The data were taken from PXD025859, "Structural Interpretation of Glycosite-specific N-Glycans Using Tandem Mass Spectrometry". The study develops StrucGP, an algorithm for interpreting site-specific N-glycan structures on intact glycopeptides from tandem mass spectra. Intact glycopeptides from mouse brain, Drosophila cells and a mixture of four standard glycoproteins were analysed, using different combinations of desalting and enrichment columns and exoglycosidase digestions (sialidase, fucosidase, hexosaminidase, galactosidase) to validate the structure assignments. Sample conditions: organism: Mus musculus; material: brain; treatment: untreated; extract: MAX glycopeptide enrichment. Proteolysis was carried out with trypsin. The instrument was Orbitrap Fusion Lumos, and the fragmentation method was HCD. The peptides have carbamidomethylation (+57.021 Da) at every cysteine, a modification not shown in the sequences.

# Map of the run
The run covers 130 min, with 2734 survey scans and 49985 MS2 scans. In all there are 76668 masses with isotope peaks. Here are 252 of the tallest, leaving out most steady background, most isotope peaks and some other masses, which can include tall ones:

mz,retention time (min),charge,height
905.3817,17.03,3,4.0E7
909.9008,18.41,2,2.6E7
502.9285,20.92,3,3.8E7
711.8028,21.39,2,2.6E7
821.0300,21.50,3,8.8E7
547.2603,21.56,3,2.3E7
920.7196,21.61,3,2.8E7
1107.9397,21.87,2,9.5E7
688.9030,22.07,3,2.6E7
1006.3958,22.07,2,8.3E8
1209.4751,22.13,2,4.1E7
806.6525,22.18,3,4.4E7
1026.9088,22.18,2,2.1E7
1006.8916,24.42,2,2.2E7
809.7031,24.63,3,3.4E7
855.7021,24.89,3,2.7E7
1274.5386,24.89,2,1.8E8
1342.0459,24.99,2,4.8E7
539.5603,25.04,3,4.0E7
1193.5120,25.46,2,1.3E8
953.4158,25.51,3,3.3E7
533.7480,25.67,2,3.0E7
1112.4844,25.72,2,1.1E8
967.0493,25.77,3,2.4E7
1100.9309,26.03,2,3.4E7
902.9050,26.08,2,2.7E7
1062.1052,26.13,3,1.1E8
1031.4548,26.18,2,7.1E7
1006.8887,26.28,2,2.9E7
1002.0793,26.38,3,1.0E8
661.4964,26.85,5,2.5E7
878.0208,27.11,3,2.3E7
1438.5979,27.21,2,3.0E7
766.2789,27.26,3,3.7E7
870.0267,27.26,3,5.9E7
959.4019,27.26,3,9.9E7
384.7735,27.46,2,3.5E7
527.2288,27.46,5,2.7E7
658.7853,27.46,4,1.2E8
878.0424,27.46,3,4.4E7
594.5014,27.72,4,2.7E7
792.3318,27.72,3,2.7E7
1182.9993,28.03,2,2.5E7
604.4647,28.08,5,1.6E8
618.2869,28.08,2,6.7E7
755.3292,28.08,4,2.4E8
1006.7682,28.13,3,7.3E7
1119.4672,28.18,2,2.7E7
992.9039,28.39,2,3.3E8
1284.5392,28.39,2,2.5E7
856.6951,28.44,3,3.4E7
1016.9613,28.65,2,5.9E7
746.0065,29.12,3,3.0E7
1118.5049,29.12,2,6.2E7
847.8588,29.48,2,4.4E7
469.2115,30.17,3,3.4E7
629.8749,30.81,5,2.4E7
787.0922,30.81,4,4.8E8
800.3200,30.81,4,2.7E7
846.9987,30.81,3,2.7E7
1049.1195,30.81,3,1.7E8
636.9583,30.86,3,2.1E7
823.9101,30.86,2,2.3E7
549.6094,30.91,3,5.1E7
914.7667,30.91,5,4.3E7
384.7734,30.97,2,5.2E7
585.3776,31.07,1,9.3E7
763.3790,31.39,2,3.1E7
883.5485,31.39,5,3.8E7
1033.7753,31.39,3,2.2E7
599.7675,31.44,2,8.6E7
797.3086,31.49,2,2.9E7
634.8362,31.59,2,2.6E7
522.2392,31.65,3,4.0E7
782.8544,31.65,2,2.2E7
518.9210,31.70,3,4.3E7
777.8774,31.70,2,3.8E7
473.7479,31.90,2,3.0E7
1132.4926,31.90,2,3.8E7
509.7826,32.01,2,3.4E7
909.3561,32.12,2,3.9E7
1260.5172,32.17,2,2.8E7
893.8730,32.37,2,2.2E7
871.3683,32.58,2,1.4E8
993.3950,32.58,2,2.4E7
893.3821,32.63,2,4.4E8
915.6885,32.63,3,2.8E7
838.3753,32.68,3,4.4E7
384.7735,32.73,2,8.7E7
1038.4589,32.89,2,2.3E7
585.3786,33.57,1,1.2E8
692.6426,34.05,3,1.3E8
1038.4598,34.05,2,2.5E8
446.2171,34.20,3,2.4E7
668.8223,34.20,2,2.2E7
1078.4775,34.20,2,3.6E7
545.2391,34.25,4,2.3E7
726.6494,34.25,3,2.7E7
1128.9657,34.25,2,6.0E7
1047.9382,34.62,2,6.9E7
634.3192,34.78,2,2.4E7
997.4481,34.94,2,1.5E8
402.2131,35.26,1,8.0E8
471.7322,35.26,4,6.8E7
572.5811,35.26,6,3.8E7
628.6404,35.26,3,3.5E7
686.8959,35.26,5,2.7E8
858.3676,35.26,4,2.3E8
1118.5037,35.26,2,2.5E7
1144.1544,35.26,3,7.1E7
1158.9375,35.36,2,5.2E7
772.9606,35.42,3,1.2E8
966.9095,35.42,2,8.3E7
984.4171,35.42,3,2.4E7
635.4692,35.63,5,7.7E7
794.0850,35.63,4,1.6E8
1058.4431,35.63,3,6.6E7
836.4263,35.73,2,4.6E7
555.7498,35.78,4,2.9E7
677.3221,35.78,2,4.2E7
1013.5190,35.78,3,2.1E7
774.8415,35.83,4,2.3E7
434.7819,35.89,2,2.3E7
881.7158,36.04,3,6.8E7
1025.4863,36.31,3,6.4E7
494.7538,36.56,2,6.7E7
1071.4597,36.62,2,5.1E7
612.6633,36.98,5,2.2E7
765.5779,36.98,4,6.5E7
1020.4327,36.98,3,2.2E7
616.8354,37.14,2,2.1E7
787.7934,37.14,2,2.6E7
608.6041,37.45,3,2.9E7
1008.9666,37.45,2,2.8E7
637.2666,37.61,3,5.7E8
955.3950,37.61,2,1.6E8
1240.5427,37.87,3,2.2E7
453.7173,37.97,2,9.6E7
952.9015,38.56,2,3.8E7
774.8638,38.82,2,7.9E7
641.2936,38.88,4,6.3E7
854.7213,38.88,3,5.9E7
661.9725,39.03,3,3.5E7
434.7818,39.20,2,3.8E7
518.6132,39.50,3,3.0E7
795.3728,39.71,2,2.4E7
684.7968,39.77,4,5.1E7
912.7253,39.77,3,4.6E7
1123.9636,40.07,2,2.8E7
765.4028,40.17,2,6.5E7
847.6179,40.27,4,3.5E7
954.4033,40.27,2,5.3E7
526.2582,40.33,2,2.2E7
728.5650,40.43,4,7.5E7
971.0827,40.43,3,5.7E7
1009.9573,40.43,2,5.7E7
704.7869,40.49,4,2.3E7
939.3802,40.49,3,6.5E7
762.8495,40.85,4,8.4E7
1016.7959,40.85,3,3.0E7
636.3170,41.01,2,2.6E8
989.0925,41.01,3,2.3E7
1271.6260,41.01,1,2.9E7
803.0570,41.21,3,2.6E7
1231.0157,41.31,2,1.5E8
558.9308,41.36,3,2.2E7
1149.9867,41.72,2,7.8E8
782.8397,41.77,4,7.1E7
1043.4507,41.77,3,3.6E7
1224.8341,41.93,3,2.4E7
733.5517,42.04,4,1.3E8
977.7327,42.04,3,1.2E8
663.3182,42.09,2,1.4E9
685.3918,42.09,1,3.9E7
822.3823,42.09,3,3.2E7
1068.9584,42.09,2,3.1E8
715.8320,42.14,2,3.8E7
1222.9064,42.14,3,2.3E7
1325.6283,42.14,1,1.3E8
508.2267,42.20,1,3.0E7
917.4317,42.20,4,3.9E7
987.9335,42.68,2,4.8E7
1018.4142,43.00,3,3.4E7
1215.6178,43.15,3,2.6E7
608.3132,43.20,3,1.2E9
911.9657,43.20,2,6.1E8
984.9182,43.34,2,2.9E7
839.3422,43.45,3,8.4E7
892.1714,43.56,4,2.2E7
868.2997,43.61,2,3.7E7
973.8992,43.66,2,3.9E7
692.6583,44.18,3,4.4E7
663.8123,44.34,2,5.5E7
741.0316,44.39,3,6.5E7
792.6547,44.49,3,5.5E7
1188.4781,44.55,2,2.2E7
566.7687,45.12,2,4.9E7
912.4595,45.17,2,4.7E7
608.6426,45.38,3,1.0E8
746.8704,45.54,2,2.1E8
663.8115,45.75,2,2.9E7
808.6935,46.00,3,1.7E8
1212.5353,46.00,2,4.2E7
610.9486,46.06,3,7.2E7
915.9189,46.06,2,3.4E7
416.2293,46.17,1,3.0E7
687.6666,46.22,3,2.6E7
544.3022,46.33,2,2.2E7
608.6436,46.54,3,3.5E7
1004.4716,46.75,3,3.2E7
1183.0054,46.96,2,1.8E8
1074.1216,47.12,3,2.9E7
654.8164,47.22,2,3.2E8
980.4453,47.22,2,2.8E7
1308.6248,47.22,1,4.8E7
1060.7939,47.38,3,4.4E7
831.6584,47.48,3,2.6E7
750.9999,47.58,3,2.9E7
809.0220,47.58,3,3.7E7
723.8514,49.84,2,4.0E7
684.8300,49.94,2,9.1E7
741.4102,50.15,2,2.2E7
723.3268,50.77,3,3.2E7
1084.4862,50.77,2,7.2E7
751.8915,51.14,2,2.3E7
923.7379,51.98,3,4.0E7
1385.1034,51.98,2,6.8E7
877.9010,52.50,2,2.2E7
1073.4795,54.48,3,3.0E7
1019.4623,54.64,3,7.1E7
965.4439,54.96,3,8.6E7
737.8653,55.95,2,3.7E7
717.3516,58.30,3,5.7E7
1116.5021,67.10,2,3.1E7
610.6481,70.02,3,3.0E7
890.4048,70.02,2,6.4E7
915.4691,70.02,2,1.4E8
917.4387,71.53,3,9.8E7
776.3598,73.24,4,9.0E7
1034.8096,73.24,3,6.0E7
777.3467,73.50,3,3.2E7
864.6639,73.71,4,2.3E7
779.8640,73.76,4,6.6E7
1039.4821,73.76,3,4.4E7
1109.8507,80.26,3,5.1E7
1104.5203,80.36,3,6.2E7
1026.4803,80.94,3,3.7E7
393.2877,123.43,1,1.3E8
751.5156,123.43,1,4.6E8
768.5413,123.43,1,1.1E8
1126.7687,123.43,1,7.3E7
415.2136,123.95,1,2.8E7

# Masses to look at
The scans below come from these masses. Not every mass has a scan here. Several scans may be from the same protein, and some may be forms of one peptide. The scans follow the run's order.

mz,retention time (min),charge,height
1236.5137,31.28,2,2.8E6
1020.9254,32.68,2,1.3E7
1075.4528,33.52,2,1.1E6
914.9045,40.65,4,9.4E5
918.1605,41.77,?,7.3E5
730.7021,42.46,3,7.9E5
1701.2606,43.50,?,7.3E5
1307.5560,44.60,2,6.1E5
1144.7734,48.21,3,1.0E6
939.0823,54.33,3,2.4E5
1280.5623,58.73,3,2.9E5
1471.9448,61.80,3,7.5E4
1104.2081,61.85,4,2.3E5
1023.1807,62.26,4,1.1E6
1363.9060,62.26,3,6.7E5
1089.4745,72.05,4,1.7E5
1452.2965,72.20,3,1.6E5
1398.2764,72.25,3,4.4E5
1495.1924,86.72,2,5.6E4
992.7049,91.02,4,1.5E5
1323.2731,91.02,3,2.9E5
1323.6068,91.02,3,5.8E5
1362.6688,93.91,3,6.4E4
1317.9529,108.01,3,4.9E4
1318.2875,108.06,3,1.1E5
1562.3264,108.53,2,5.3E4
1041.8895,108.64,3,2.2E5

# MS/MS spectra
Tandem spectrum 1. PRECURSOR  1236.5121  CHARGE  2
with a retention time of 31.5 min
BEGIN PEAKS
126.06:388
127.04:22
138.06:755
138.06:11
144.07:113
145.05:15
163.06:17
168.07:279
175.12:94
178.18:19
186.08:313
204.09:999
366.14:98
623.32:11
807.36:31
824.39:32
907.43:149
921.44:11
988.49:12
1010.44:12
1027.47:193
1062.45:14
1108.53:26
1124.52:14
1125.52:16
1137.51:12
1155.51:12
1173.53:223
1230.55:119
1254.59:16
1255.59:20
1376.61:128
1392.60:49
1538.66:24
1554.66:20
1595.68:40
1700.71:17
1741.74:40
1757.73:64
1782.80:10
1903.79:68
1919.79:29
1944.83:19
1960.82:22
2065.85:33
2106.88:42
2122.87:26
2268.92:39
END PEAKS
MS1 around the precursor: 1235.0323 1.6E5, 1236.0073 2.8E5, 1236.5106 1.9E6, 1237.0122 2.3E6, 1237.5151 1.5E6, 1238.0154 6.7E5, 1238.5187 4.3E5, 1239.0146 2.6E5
Top hit: SN[Glycan:HexNAc5Hex3Fuc1]VSFDR 0.90
From: Protocadherin-9 (PCDH9, Q9HC56, Homo sapiens)
Peak assignments:
138.06: ox HexNAc fragment
144.07: ox HexNAc fragment
168.07: ox HexNAc-2H2O
175.12: y1
186.08: ox HexNAc-H2O
204.09: ox HexNAc
366.14: ox HexHexNAc
623.32: y5
824.39: Y0
1027.47: Y1
1173.53: Y1+Fuc
1230.55: Y2
1376.61: Y2+Fuc
1392.60: Y3
1554.66: Y4

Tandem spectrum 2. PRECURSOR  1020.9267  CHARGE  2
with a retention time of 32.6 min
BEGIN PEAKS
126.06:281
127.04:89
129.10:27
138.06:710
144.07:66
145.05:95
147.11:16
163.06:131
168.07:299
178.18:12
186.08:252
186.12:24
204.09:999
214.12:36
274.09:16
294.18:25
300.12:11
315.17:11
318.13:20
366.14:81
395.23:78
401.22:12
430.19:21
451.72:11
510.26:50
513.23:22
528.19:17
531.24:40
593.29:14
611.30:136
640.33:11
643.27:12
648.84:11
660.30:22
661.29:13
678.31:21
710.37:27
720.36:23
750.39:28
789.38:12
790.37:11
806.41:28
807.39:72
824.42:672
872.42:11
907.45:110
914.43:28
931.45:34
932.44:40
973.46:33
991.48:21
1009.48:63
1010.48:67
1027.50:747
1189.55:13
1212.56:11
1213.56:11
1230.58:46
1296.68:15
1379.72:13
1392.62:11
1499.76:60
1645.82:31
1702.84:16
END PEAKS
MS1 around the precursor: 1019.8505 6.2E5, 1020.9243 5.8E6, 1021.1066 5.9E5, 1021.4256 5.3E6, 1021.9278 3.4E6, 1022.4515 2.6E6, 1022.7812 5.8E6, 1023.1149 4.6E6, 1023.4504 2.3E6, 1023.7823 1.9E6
Top hit: N[Glycan:HexNAc2Hex5]VTDTFK 0.90
From: Adhesion G protein-coupled receptor B3 (Adgrb3, Q80ZF8) (or a close relative)
Peak assignments:
129.10: y1-H2O
138.06: ox HexNAc fragment
144.07: ox HexNAc fragment
147.11: y1
168.07: ox HexNAc-2H2O
186.08: ox HexNAc-H2O
186.12: a2
204.09: ox HexNAc
214.12: b2
294.18: y2
300.12: int(TDT-H2O)
315.17: b3
318.13: int(TDT)
366.14: ox HexHexNAc
395.23: y3
430.19: b4
510.26: y4
513.23: b5-H2O
528.19: ox Hex2HexNAc
531.24: b5
593.29: y5-H2O
611.30: y5
660.30: b6-H2O
678.31: b6
710.37: y6
824.42: Y0
1027.50: Y1
1230.58: Y2
1392.62: Y3

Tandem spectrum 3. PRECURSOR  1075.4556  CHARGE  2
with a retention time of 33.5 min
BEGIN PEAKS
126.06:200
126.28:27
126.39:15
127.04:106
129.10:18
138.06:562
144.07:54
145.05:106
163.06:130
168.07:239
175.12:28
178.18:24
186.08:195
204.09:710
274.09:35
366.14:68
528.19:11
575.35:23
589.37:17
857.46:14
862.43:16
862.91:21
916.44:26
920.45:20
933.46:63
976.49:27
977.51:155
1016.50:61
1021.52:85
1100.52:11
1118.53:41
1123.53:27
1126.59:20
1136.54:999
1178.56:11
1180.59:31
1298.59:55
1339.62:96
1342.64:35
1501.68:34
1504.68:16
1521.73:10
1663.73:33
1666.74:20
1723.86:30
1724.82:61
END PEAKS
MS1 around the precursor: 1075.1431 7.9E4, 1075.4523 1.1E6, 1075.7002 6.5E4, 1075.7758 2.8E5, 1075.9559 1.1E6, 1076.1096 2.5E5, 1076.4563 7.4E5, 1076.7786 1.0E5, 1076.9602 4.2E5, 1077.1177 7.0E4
Top hit: DNESLISR, glycosylated (about 1216 Da of glycan, composition uncertain) 0.90
From: Acetylcholinesterase (Ache, P21836)
Peak assignments:
138.06: ox HexNAc fragment
144.07: ox HexNAc fragment
168.07: ox HexNAc-2H2O
175.12: y1
186.08: ox HexNAc-H2O
204.09: ox HexNAc
366.14: ox HexHexNAc
528.19: ox Hex2HexNAc
575.35: y5
933.46: Y0
1136.54: Y1
1339.62: Y2
1501.68: Y3
1663.73: Y4

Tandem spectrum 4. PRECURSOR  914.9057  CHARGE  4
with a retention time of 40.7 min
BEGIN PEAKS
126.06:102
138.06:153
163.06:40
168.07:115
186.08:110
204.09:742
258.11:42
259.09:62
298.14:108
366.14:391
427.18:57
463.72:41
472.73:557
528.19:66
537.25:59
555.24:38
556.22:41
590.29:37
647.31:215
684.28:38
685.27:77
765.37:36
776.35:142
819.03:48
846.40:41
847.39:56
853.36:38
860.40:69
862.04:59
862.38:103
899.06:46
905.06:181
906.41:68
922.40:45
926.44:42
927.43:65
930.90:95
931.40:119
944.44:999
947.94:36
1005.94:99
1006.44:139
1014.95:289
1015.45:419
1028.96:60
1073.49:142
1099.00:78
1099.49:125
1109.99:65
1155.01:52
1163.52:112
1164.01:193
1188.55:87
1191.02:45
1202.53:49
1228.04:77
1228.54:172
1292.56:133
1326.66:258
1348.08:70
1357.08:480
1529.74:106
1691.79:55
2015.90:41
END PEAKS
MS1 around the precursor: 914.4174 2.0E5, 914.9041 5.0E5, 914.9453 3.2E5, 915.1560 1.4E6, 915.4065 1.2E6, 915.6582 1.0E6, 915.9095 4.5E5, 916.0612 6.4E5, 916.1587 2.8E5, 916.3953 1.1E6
Top hit: EQEAEKVDEEEGEKTEPAPAEEQ[Deamidated]EPAEGTDQAR 0.85
From: A-kinase anchor protein 12 (Akap12, Q9WTQ5)
Peak assignments:
258.11: b2
259.09: int(EE)
298.14: int(EPA)
427.18: int(PAEE)
463.72: y9-H2O 2+
472.73: y9 2+
537.25: y10 2+
556.22: int(PAEEQ[Deamidated])
590.29: y5
647.31: y6
685.27: int(PAEEQ[Deamidated]E)
776.35: y7
819.03: b22 3+
847.39: y8
862.04: b23 3+
862.38: b23 3+ isotope
905.06: b24 3+
922.40: b16-NH3 2+
926.44: y9-H2O
930.90: b16 2+
931.40: b16 2+ isotope
944.44: y9
1005.94: b18-H2O 2+
1006.44: b18-NH3 2+
1014.95: b18 2+
1015.45: b18 2+ isotope
1073.49: y10
1099.00: b20 2+
1099.49: b20 2+ isotope
1155.01: b21-NH3 2+
1163.52: b21 2+
1164.01: b21 2+ isotope
1202.53: y11
1228.04: b22 2+
1228.54: b22 2+ isotope
1292.56: b23 2+
1348.08: b24-H2O 2+
1357.08: b24 2+

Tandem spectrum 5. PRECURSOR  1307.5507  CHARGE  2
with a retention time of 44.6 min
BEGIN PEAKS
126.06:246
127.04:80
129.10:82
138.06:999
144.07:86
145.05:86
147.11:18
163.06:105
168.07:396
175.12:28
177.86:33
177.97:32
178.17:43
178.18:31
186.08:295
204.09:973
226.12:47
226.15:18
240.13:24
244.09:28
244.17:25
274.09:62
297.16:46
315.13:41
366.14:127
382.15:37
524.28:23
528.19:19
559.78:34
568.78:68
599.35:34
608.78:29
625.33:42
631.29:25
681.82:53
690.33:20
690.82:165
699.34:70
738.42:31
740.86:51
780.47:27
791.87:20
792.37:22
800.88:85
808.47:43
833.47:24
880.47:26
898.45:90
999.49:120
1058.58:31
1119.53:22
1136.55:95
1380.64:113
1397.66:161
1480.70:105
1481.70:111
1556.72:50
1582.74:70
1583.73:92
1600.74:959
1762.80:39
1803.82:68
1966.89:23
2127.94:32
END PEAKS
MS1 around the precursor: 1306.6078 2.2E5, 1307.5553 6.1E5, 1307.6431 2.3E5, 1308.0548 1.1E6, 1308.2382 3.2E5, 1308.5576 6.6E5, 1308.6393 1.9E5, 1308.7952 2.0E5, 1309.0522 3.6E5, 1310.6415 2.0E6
Top hit: FNHTCLTFTTR carrying about 1216 Da of N-glycan of unsettled composition 0.90
From: Protein phosphatase 1 regulatory subunit 29 (Elfn2, Q68FM6)
Peak assignments:
138.06: ox HexNAc fragment
144.07: ox HexNAc fragment
168.07: ox HexNAc-2H2O
175.12: y1
186.08: ox HexNAc-H2O
204.09: ox HexNAc
366.14: ox HexHexNAc
382.15: b3-NH3
524.28: y4
528.19: ox Hex2HexNAc
559.78: y9-H2O 2+
568.78: y9 2+
625.33: y5
699.34: Y0 2+
738.42: y6
800.88: Y1 2+
898.45: y7
999.49: y8
1119.53: y9-NH3
1136.55: y9
1397.66: Y0
1600.74: Y1
1803.82: Y2
2127.94: Y4

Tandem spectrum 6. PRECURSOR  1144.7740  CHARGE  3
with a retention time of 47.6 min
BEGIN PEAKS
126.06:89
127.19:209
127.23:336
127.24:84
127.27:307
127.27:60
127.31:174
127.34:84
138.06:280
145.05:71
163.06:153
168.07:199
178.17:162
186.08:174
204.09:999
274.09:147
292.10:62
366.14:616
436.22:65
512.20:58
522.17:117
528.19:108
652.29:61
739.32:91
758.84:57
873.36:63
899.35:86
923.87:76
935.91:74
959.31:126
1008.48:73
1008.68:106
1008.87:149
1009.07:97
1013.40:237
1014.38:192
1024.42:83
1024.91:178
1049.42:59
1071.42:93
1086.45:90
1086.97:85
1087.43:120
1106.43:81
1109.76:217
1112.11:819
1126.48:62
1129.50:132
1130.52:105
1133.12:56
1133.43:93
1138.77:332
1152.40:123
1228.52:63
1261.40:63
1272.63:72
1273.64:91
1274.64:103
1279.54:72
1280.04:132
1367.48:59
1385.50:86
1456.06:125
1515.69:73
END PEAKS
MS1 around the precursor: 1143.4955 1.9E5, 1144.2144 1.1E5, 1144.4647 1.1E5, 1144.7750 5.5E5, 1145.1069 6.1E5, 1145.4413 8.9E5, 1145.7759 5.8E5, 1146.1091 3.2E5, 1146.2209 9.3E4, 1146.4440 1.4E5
Top hit: SESDYSDGDNDSINSTSNSNDTIN[Deamidated]CSSESSSR 0.25; SESDYSDGDNDSINSTSNSN[Deamidated]DTINCSSESSSR 0.20; SESDYSDGDNDSLNSTSNSN[Deamidated]DTINCSSESSSR 0.20; SESDYSDGDNDSINSTSN[Deamidated]SNDTINCSSESSSR 0.15
From: IQ motif and SEC7 domain-containing protein 1 (Iqsec1, Q8R0S2), if the peptide is right
Peak assignments for the leading candidate:
436.22: y4
652.29: y6
739.32: y7
873.36: y16 2+
899.35: y8
923.87: y17 2+
1014.38: y9
1024.42: y19 2+
1138.77: p-H2O 3+
1228.52: y11
1367.48: b13-H2O
1385.50: b13

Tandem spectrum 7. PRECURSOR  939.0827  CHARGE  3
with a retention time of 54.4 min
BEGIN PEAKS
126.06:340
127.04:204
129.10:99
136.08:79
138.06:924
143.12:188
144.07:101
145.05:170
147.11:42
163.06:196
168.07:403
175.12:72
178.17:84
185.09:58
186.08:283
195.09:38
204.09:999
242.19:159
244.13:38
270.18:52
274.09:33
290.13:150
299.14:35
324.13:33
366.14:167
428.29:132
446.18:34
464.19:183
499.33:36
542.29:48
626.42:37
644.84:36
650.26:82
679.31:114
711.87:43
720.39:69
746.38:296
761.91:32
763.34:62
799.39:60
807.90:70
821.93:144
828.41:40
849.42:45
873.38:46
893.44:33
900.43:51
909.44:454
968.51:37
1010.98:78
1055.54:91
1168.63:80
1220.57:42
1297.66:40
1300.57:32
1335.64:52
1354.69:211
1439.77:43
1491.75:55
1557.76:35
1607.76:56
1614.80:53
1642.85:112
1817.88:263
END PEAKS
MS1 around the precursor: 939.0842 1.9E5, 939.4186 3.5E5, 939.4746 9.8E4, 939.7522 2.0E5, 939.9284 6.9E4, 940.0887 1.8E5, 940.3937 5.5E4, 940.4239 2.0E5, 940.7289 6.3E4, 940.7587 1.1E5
Top hit: YYHGELSYLN[Glycan:HexNAc2Hex4Fuc1]VTR 0.90
From: Cathepsin D (Ctsd, P18242)
Peak assignments:
136.08: Y immonium
138.06: ox HexNAc fragment
144.07: ox HexNAc fragment
168.07: ox HexNAc-2H2O
175.12: y1
186.08: ox HexNAc-H2O
195.09: int(HG)
204.09: ox HexNAc
299.14: a2
324.13: int(HGE)
366.14: ox HexHexNAc
446.18: b3-H2O
464.19: b3
644.84: y11 2+
650.26: b5
763.34: b6
807.90: Y0 2+
909.44: Y1 2+
1010.98: Y2 2+
1614.80: Y0
1817.88: Y1

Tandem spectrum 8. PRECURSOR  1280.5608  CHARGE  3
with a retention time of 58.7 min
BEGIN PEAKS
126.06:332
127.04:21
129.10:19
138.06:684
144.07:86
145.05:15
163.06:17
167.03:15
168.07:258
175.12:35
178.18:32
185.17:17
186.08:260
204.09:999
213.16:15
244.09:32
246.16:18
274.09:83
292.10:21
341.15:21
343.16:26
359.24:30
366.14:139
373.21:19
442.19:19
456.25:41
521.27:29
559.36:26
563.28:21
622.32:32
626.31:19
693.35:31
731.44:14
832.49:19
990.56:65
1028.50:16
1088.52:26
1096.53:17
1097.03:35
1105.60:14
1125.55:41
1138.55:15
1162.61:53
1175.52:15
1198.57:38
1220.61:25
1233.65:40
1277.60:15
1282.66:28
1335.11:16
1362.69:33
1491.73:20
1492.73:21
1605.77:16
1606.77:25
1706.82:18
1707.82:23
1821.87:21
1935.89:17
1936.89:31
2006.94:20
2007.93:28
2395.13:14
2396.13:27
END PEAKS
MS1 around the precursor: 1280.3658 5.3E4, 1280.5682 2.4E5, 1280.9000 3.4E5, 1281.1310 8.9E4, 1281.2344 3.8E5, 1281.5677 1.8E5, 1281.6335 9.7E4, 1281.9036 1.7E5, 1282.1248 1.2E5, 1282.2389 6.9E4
Top hit: TPAGDLAFNQCPLNATGTTSR carrying about 1648 Da of N-glycan of unsettled composition 0.90
From: Adhesion G protein-coupled receptor B3 (Adgrb3, Q80ZF8)
Peak assignments:
138.06: ox HexNAc fragment
144.07: ox HexNAc fragment
168.07: ox HexNAc-2H2O
175.12: y1
186.08: ox HexNAc-H2O
204.09: ox HexNAc
244.09: int(AGD)
341.15: int(PAGD)
366.14: ox HexHexNAc
442.19: b5
521.27: y5
622.32: y6
693.35: y7
1096.53: Y0 2+
1097.03: Y0 2+ isotope
1175.52: b11
2395.13: Y1
2396.13: Y1 isotope

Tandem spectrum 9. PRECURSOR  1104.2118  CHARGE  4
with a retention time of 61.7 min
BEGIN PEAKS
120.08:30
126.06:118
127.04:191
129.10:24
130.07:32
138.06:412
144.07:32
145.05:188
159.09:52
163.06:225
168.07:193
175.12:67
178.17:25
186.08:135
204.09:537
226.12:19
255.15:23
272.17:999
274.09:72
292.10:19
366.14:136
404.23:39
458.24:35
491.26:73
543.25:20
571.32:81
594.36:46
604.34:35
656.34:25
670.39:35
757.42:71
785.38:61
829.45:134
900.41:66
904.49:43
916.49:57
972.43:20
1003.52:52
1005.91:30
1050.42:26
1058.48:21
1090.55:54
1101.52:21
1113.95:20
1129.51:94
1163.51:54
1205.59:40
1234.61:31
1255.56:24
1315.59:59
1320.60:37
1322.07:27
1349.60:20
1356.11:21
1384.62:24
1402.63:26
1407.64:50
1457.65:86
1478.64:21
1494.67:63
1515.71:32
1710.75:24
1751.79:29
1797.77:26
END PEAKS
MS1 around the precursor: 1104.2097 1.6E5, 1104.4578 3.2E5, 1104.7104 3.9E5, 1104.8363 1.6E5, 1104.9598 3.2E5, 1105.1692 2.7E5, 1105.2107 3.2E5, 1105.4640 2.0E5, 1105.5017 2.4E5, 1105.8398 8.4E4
Top hit: HNNDTQHIWESDSNEFSVIADPR, glycosylated (about 1703 Da of glycan, composition uncertain) 0.90
From: Endoplasmin (Hsp90b1, P08113)
Peak assignments:
120.08: F immonium
138.06: ox HexNAc fragment
144.07: ox HexNAc fragment
159.09: W immonium
168.07: ox HexNAc-2H2O
175.12: y1
186.08: ox HexNAc-H2O
204.09: ox HexNAc
255.15: y2-NH3
272.17: y2
366.14: ox HexHexNAc
458.24: y4
571.32: y5
670.39: y6
757.42: y7
904.49: y8
1234.61: y11
1356.11: Y0 2+
1457.65: Y1 2+
1751.79: y15

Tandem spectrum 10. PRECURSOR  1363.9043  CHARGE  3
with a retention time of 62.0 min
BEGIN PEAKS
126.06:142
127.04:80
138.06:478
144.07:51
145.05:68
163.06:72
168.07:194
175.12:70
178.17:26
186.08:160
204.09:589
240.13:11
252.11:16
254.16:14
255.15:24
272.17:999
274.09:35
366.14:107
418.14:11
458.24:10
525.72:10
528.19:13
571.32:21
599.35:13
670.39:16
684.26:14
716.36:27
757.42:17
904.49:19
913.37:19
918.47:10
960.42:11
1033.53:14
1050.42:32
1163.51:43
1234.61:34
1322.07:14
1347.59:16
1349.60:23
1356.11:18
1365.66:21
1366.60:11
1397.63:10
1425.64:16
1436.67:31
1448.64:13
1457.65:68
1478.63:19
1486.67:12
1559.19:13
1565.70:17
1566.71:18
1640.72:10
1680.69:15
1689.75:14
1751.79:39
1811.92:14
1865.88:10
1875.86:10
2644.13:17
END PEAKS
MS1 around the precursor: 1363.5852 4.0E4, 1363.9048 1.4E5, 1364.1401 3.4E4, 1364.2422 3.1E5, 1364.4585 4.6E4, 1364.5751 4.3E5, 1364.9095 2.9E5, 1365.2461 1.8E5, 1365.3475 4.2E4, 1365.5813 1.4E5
Top hit: HNN[Glycan:HexNAc2Hex6]DTQHIWESDSNEFSVIADPR 0.90
From: Endoplasmin (Hsp90b1, P08113)
Peak assignments:
138.06: ox HexNAc fragment
144.07: ox HexNAc fragment
168.07: ox HexNAc-2H2O
175.12: y1
186.08: ox HexNAc-H2O
204.09: ox HexNAc
252.11: b2
254.16: y2-H2O
255.15: y2-NH3
272.17: y2
366.14: ox HexHexNAc
458.24: y4
528.19: ox Hex2HexNAc
571.32: y5
670.39: y6
757.42: y7
904.49: y8
960.42: b8
1033.53: y9
1234.61: y11
1356.11: Y0 2+
1436.67: y13
1457.65: Y1 2+
1559.19: Y2 2+
1565.70: y14
1566.71: y14 isotope
1751.79: y15

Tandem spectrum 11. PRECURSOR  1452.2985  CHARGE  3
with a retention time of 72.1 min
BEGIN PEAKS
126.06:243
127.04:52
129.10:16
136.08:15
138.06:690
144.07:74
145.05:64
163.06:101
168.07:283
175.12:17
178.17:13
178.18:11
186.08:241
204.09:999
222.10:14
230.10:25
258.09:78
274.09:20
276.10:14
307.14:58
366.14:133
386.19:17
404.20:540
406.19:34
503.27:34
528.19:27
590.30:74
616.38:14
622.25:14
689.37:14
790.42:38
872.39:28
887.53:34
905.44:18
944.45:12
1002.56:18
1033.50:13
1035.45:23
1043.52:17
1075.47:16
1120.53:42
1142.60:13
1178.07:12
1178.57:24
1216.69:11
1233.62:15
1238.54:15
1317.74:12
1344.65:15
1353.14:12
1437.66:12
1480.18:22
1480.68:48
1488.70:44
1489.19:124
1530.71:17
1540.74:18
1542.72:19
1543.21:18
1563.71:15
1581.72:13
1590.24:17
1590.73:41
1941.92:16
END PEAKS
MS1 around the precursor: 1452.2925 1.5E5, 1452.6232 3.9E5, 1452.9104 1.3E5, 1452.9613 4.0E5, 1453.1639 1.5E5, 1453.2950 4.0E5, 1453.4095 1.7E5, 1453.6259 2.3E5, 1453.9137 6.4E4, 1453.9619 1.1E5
Top hit: NGTSFDIHYGSGSLSGYLSQDTVSVPCK carrying about 1379 Da of N-glycan of unsettled composition 0.90
From: Cathepsin D (Ctsd, P18242)
Peak assignments:
129.10: y1-H2O
136.08: Y immonium
138.06: ox HexNAc fragment
144.07: ox HexNAc fragment
168.07: ox HexNAc-2H2O
186.08: ox HexNAc-H2O
204.09: ox HexNAc
230.10: int(PC-CO)
258.09: int(PC)
307.14: y2
366.14: ox HexHexNAc
386.19: y3-H2O
404.20: y3
503.27: y4
528.19: ox Hex2HexNAc
590.30: y5
622.25: b6
689.37: y6
790.42: y7
872.39: b8
905.44: y8
1033.50: y9
1035.45: b9
1120.53: y10
1178.07: y22 2+
1178.57: y22 2+ isotope
1233.62: y11
1488.70: Y0 2+
1489.19: Y0 2+ isotope
1540.74: y14
1590.24: Y1 2+
1590.73: Y1 2+ isotope
1941.92: y19

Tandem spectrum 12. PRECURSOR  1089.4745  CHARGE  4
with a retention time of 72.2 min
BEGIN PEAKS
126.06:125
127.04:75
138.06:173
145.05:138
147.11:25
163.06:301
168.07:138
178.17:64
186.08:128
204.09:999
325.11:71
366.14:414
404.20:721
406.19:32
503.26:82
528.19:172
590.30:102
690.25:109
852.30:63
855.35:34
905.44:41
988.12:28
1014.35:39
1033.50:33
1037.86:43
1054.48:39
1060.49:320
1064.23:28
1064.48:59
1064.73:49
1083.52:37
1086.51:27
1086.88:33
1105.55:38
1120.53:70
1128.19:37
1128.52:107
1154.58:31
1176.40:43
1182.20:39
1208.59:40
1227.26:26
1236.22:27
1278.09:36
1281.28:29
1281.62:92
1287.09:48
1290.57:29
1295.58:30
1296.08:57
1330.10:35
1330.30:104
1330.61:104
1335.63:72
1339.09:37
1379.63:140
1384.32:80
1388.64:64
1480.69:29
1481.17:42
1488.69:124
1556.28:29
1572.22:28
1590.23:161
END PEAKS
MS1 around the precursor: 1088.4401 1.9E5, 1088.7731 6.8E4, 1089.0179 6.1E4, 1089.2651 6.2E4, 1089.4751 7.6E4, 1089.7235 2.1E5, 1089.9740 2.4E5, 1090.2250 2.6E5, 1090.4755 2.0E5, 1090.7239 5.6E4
Top hit: NGTSFDIHYGSGSLSGYLSQDTVSVPCK with an N-glycan of about 1379 Da, composition not settled 0.90
From: Cathepsin D (Ctsd, P18242)
Peak assignments:
138.06: ox HexNAc fragment
147.11: y1
168.07: ox HexNAc-2H2O
186.08: ox HexNAc-H2O
204.09: ox HexNAc
366.14: ox HexHexNAc
404.20: y3
503.26: y4
528.19: ox Hex2HexNAc
590.30: y5
905.44: y8
1033.50: y9
1060.49: Y1 3+
1120.53: y10
1128.19: Y2 3+
1128.52: Y2 3+ isotope
1182.20: Y3 3+
1236.22: Y4 3+
1278.09: b25-H2O 2+
1287.09: b25 2+
1488.69: Y0 2+
1590.23: Y1 2+

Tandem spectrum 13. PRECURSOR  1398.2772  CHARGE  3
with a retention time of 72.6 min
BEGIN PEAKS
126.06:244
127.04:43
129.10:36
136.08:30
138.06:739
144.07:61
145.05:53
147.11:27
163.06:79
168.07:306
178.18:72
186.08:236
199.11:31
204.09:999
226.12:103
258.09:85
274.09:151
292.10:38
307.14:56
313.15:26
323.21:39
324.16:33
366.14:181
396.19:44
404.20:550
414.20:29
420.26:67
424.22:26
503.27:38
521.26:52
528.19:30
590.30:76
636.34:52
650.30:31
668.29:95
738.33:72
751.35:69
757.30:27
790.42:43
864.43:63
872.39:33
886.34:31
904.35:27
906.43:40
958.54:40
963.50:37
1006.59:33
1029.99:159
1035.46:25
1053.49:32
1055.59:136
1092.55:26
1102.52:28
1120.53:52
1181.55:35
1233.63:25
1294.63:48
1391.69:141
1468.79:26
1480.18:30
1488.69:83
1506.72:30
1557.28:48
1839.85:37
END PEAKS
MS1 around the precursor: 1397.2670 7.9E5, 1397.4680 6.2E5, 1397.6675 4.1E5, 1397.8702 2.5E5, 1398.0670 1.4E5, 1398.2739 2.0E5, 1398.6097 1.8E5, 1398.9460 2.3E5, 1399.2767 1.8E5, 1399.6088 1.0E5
Top hit: no peptide assigned

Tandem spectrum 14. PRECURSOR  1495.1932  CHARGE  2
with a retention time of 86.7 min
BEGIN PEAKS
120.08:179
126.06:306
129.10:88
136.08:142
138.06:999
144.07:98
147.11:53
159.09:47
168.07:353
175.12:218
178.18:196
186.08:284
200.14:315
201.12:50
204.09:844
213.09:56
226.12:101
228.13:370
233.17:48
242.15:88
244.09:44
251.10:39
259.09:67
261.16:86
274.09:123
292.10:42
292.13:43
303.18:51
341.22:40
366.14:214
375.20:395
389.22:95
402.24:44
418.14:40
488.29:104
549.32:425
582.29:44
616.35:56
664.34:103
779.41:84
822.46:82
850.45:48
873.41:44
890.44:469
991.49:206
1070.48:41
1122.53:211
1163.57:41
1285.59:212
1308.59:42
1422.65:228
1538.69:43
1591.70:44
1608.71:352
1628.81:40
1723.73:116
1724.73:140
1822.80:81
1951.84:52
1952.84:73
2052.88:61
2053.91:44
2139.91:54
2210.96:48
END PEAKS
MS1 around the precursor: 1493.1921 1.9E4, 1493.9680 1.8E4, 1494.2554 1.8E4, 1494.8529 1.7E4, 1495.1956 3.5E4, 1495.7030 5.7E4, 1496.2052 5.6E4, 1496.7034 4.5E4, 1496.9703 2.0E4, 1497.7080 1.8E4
Top hit: NIFLQYASTEVDGEHYMTPEDFVQR 0.99
From: Electrogenic aspartate/glutamate antiporter SLC25A12, mitochondrial (Slc25a12, Q8BH59)
Peak assignments:
120.08: F immonium
136.08: Y immonium
175.12: y1
200.14: a2
228.13: b2
233.17: int(IF-CO)
242.15: int(LQ)
261.16: int(IF)
292.13: int(QY)
303.18: y2
375.20: b3
389.22: int(FLQ)
402.24: y3
488.29: b4
549.32: y4
616.35: b5
664.34: y5
779.41: b6
822.46: a7
850.45: b7
873.41: y7-NH3
890.44: y7
991.49: y8
1070.48: y18 2+
1122.53: y9
1285.59: y10
1422.65: y11
1591.70: y13-NH3
1608.71: y13
1723.73: y14
1724.73: y14 isotope
1822.80: y15
1951.84: y16
1952.84: y16 isotope
2139.91: y18
2210.96: y19

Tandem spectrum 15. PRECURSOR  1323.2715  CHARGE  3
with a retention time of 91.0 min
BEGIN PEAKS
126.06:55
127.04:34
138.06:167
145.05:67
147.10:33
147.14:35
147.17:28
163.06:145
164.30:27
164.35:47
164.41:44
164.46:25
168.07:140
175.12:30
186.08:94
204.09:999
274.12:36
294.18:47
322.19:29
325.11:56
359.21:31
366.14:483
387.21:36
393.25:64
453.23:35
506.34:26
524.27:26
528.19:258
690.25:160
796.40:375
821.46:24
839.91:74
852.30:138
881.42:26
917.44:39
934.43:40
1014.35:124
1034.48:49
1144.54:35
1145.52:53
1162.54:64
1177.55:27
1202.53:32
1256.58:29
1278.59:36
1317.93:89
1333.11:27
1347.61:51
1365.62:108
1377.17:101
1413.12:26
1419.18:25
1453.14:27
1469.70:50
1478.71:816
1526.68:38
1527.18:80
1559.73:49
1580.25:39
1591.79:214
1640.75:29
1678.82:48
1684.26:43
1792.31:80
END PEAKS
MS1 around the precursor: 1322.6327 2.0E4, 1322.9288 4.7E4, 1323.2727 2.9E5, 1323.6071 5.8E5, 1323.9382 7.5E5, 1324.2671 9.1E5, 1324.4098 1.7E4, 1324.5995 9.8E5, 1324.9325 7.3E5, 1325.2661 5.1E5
Top hit: MAAISESNINLCGSHCGVSIGEDGPSQMALEDLAMFR 0.90
From: Transketolase (Tkt, P40142)
Peak assignments:
175.12: y1
274.12: b3
322.19: y2
359.21: a4
387.21: b4
453.23: y3
524.27: y4
881.42: y7
917.44: b9

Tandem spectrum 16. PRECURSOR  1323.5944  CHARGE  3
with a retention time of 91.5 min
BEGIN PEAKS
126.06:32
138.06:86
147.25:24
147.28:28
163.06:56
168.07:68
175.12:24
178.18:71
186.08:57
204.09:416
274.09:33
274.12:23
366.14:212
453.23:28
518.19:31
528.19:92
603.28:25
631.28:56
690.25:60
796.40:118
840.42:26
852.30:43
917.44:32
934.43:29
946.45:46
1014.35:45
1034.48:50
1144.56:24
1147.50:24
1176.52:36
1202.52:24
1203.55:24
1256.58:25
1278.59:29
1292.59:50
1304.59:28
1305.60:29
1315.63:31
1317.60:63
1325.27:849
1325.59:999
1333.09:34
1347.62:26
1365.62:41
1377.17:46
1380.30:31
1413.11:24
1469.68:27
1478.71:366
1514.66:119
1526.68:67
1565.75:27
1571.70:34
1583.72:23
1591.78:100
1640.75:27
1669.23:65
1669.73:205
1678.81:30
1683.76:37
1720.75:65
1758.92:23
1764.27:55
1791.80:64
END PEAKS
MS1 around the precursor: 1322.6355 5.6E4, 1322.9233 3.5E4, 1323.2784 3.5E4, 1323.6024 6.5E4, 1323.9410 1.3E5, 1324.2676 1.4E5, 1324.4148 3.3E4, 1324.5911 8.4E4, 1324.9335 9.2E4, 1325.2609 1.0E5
Top hit: no confident match

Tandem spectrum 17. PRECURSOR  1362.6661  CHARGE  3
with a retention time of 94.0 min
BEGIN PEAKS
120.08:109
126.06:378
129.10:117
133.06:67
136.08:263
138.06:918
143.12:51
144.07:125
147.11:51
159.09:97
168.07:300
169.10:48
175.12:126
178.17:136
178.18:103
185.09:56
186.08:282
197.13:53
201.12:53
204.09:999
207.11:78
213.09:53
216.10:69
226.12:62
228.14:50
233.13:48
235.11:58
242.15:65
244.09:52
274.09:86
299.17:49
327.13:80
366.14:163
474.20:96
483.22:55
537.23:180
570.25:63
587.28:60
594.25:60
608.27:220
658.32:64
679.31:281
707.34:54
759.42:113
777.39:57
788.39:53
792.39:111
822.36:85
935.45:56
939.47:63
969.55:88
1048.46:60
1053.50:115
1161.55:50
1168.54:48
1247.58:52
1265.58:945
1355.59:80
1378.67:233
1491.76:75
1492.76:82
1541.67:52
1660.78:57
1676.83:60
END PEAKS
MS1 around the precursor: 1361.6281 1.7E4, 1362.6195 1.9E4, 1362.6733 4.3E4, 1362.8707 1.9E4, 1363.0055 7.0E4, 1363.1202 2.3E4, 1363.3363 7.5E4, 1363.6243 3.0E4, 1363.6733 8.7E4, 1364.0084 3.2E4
Top hit: AYSGSQIDILIDQGKDDEFLSNGQLLPDNFIAACTEK 0.90
From: S-formylglutathione hydrolase (Esd, Q9R0P3)
Peak assignments:
120.08: F immonium
129.10: y1-H2O
136.08: Y immonium
147.11: y1
207.11: a2
235.11: b2
299.17: int(GQL)
327.13: int(PDN)
474.20: int(PDNF)
537.23: y4
587.28: int(PDNFI)
594.25: b6
608.27: y5
658.32: int(PDNFIA)
679.31: y6
707.34: b7
792.39: y7
822.36: b8
935.45: b9
939.47: y8
1053.50: y9
1168.54: y10
1247.58: y11-H2O
1265.58: y11
1378.67: y12
1491.76: y13
1492.76: y13 isotope
1676.83: y15

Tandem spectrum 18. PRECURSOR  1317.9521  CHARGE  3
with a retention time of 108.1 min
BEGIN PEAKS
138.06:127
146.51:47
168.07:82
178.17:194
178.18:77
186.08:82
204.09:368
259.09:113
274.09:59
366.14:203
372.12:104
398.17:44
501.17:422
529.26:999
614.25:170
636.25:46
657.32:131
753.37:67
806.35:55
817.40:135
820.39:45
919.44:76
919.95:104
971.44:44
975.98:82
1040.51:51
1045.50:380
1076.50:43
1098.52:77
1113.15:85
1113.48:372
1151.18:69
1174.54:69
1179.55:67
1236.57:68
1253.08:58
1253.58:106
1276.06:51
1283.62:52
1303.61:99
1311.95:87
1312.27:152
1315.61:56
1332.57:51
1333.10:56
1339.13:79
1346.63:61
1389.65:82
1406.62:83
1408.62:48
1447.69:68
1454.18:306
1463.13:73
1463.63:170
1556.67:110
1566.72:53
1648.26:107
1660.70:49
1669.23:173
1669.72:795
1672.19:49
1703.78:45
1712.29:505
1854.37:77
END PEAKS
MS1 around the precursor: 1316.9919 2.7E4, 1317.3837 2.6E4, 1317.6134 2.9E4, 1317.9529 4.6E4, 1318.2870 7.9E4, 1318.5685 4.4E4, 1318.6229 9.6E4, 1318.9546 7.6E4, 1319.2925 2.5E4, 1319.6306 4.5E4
Top hit: KDPEERPTFEYLQGFLEDYFTATEPQYQPGENL 0.90
From: Tyrosine-protein kinase Fyn (Fyn, P39688)
Peak assignments:
259.09: int(EE)
398.17: int(PGEN)
529.26: y5
657.32: y6
753.37: b12 2+
817.40: b13 2+
820.39: y7
919.44: b15 2+
919.95: b15 2+ isotope
975.98: b16 2+
1040.51: b17 2+
1045.50: y9
1174.54: y10
1179.55: b19 2+
1253.08: b20 2+
1253.58: b20 2+ isotope
1303.61: b21 2+
1311.95: p-H2O 3+
1312.27: p-NH3 3+
1339.13: b22 2+
1346.63: y12
1389.65: b23 2+
1447.69: y13
1454.18: b24 2+
1566.72: b26 2+
1648.26: b27 2+
1703.78: b28-NH3 2+
1712.29: b28 2+

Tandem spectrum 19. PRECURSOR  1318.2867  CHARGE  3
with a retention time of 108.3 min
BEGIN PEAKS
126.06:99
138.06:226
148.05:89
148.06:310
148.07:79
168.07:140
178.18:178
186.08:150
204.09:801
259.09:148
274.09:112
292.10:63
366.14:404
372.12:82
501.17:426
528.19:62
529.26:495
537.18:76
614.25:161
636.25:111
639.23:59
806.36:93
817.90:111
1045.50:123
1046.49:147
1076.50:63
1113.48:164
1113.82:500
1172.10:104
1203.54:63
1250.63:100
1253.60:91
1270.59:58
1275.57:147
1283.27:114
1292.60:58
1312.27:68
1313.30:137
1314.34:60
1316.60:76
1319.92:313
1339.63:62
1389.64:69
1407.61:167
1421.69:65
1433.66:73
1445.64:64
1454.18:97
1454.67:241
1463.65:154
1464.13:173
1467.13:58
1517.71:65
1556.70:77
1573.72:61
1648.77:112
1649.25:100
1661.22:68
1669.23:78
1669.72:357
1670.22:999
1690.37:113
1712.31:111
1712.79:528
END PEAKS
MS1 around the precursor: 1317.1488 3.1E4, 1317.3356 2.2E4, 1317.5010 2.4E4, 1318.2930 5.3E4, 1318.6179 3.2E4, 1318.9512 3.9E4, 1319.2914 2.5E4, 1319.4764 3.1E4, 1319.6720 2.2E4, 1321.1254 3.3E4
Top hit: KDPEERPTFEYLQ[Deamidated]GFLEDYFTATEPQYQPGENL 0.40; KDPEERPTFEYLQGFLEDYFTATEPQYQPGENL at M+1 0.10
From: Tyrosine-protein kinase Fyn (Fyn, P39688), if the peptide is right
Peak assignments for the leading candidate:
529.26: y5
817.90: b13 2+
1045.50: y9
1046.49: y9 isotope
1275.57: y11
1312.27: p-H2O 3+
1339.63: b22 2+
1445.64: b24-H2O 2+
1454.67: b24 2+
1648.77: b27 2+
1712.79: b28 2+

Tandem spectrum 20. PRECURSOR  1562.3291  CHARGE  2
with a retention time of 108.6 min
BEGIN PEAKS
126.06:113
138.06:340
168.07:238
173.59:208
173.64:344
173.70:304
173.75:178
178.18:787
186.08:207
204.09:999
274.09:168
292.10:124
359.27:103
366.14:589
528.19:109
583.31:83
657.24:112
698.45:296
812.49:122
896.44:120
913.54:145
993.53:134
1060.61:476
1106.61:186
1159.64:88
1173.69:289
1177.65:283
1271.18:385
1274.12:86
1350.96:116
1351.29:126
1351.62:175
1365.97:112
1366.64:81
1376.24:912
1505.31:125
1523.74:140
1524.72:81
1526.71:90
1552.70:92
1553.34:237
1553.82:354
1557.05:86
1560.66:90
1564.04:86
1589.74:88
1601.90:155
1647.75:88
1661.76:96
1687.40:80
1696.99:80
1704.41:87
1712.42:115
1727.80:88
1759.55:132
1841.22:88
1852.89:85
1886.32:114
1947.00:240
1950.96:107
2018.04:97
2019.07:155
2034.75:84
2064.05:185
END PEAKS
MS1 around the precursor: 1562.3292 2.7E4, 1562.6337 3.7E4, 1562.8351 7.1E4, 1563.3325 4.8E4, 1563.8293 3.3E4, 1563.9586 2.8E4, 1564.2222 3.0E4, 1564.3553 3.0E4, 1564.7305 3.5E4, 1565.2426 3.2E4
Top hit: DGSIPLPAEILAGGCAGGSQVIFTNPLEIVK 0.90
From: Electrogenic aspartate/glutamate antiporter SLC25A12, mitochondrial (Slc25a12, Q8BH59)
Peak assignments:
359.27: y3
583.31: b6
698.45: y6
812.49: y7
913.54: y8
993.53: b10
1060.61: y9
1106.61: b11
1159.64: b12-H2O
1173.69: y10
1177.65: b12
1271.18: y25 2+
1376.24: y27 2+
1553.82: p-NH3 2+
1601.90: y15
1947.00: y19
1950.96: b21
2018.04: y20
2064.05: b22

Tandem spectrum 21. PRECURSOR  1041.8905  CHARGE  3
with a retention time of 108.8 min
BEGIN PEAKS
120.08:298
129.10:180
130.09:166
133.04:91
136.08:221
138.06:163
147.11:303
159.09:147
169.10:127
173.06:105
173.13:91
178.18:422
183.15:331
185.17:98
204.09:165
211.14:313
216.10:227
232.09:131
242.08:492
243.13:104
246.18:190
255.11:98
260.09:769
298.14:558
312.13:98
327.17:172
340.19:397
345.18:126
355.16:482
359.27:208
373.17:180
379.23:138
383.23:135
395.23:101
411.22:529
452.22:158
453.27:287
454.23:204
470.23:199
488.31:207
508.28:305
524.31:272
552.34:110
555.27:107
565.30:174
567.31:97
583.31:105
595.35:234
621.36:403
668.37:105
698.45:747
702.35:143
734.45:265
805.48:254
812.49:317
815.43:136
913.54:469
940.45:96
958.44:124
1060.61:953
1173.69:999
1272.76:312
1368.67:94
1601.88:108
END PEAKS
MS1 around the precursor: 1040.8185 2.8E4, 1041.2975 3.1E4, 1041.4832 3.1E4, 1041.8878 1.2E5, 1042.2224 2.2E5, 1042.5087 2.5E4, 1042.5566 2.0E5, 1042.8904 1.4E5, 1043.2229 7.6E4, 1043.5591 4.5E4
The same neutral mass as scan 20, in a different charge state and at about the same time. The peaks in common include that scan's b6, y3, y6, y7, y8, y9, y10 and y15.
Top hit: DGSIPLPAEILAGGCAGGSQVIFTNPLEIVK 0.99
From: Electrogenic aspartate/glutamate antiporter SLC25A12, mitochondrial (Slc25a12, Q8BH59)
Peak assignments:
120.08: F immonium
129.10: y1-H2O
130.09: y1-NH3
133.04: C(cam) immonium
147.11: y1
169.10: int(PA)
173.06: b2
183.15: int(IP-CO)
211.14: int(IP)
216.10: int(SQ)
232.09: a3
242.08: b3-H2O
243.13: int(EI)
246.18: y2
260.09: b3
298.14: int(PAE)
340.19: int(PLE)
345.18: a4
355.16: b4-H2O
359.27: y3
373.17: b4
379.23: int(PLPA)
411.22: int(LPAE)
452.22: b5-H2O
453.27: int(PLEI)
454.23: int(NPLE)
470.23: b5
488.31: y4
508.28: int(PLPAE)
524.31: int(PAEIL)
552.34: int(PLEIV)
565.30: b6-H2O
583.31: b6
595.35: int(PAEILA)
621.36: int(PLPAEI)
698.45: y6
812.49: y7
913.54: y8
1060.61: y9
1173.69: y10
1272.76: y11
1601.88: y15

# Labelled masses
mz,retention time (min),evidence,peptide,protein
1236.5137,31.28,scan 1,SN[Glycan:HexNAc5Hex3Fuc1]VSFDR,PCDH9
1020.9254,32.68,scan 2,N[Glycan:HexNAc2Hex5]VTDTFK,Adgrb3 (or a close relative)
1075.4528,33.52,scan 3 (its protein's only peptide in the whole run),"DNESLISR, glycosylated (about 1216 Da of glycan, composition uncertain)",Ache (rests on one peptide)
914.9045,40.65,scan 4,EQEAEKVDEEEGEKTEPAPAEEQ[Deamidated]EPAEGTDQAR,Akap12
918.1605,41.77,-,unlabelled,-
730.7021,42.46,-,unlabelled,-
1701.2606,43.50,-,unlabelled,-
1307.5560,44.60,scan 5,"FNHTCLTFTTR with an N-glycan of about 1216 Da, composition not settled",Elfn2
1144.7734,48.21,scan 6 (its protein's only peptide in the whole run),SESDYSDGDNDSINSTSNSNDTIN[Deamidated]CSSESSSR (only a guess),"Iqsec1, if the peptide is right (rests on one peptide)"
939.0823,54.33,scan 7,YYHGELSYLN[Glycan:HexNAc2Hex4Fuc1]VTR,Ctsd
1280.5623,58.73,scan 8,"TPAGDLAFNQCPLNATGTTSR, glycosylated (about 1648 Da of glycan, composition uncertain)",Adgrb3
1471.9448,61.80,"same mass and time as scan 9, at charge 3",HNNDTQHIWESDSNEFSVIADPR carrying about 1703 Da of N-glycan of unsettled composition,Hsp90b1
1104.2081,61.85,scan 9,HNNDTQHIWESDSNEFSVIADPR plus an N-glycan near 1703 Da; its composition is open,Hsp90b1
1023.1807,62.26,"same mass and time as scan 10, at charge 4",HNN[Glycan:HexNAc2Hex6]DTQHIWESDSNEFSVIADPR,Hsp90b1
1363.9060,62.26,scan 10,HNN[Glycan:HexNAc2Hex6]DTQHIWESDSNEFSVIADPR,Hsp90b1
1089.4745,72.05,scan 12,"NGTSFDIHYGSGSLSGYLSQDTVSVPCK, glycosylated (about 1379 Da of glycan, composition uncertain)",Ctsd
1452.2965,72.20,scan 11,"NGTSFDIHYGSGSLSGYLSQDTVSVPCK with an N-glycan of about 1379 Da, composition not settled",Ctsd
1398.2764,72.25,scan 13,unlabelled,-
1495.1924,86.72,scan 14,NIFLQYASTEVDGEHYMTPEDFVQR,Slc25a12
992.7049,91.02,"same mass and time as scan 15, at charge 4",MAAISESNINLCGSHCGVSIGEDGPSQMALEDLAMFR,Tkt
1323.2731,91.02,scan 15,MAAISESNINLCGSHCGVSIGEDGPSQMALEDLAMFR,Tkt
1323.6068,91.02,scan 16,unlabelled,-
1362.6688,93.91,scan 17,AYSGSQIDILIDQGKDDEFLSNGQLLPDNFIAACTEK,Esd
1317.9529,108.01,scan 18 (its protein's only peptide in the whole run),KDPEERPTFEYLQGFLEDYFTATEPQYQPGENL,Fyn (rests on one peptide)
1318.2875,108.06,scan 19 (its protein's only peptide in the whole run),KDPEERPTFEYLQ[Deamidated]GFLEDYFTATEPQYQPGENL (only a guess),"Fyn, if the peptide is right (rests on one peptide)"
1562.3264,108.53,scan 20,DGSIPLPAEILAGGCAGGSQVIFTNPLEIVK,Slc25a12
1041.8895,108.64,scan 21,DGSIPLPAEILAGGCAGGSQVIFTNPLEIVK,Slc25a12

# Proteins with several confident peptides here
- Scans 2 and 8: 2 peptides of Adhesion G protein-coupled receptor B3 (Adgrb3, Q80ZF8). These scans cover residues 527-547 and 625-631 of its 1522 residues. 1 of the peptides could also come from a close relative.
- Scans 7, 11 and 12: 2 peptides of Cathepsin D (Ctsd, P18242). These scans cover residues 134-161 and 252-264 of its 410 residues.
- Scans 14, 20 and 21: 2 peptides of Electrogenic aspartate/glutamate antiporter SLC25A12, mitochondrial (Slc25a12, Q8BH59). These scans cover residues 18-42 and 421-451 of its 677 residues.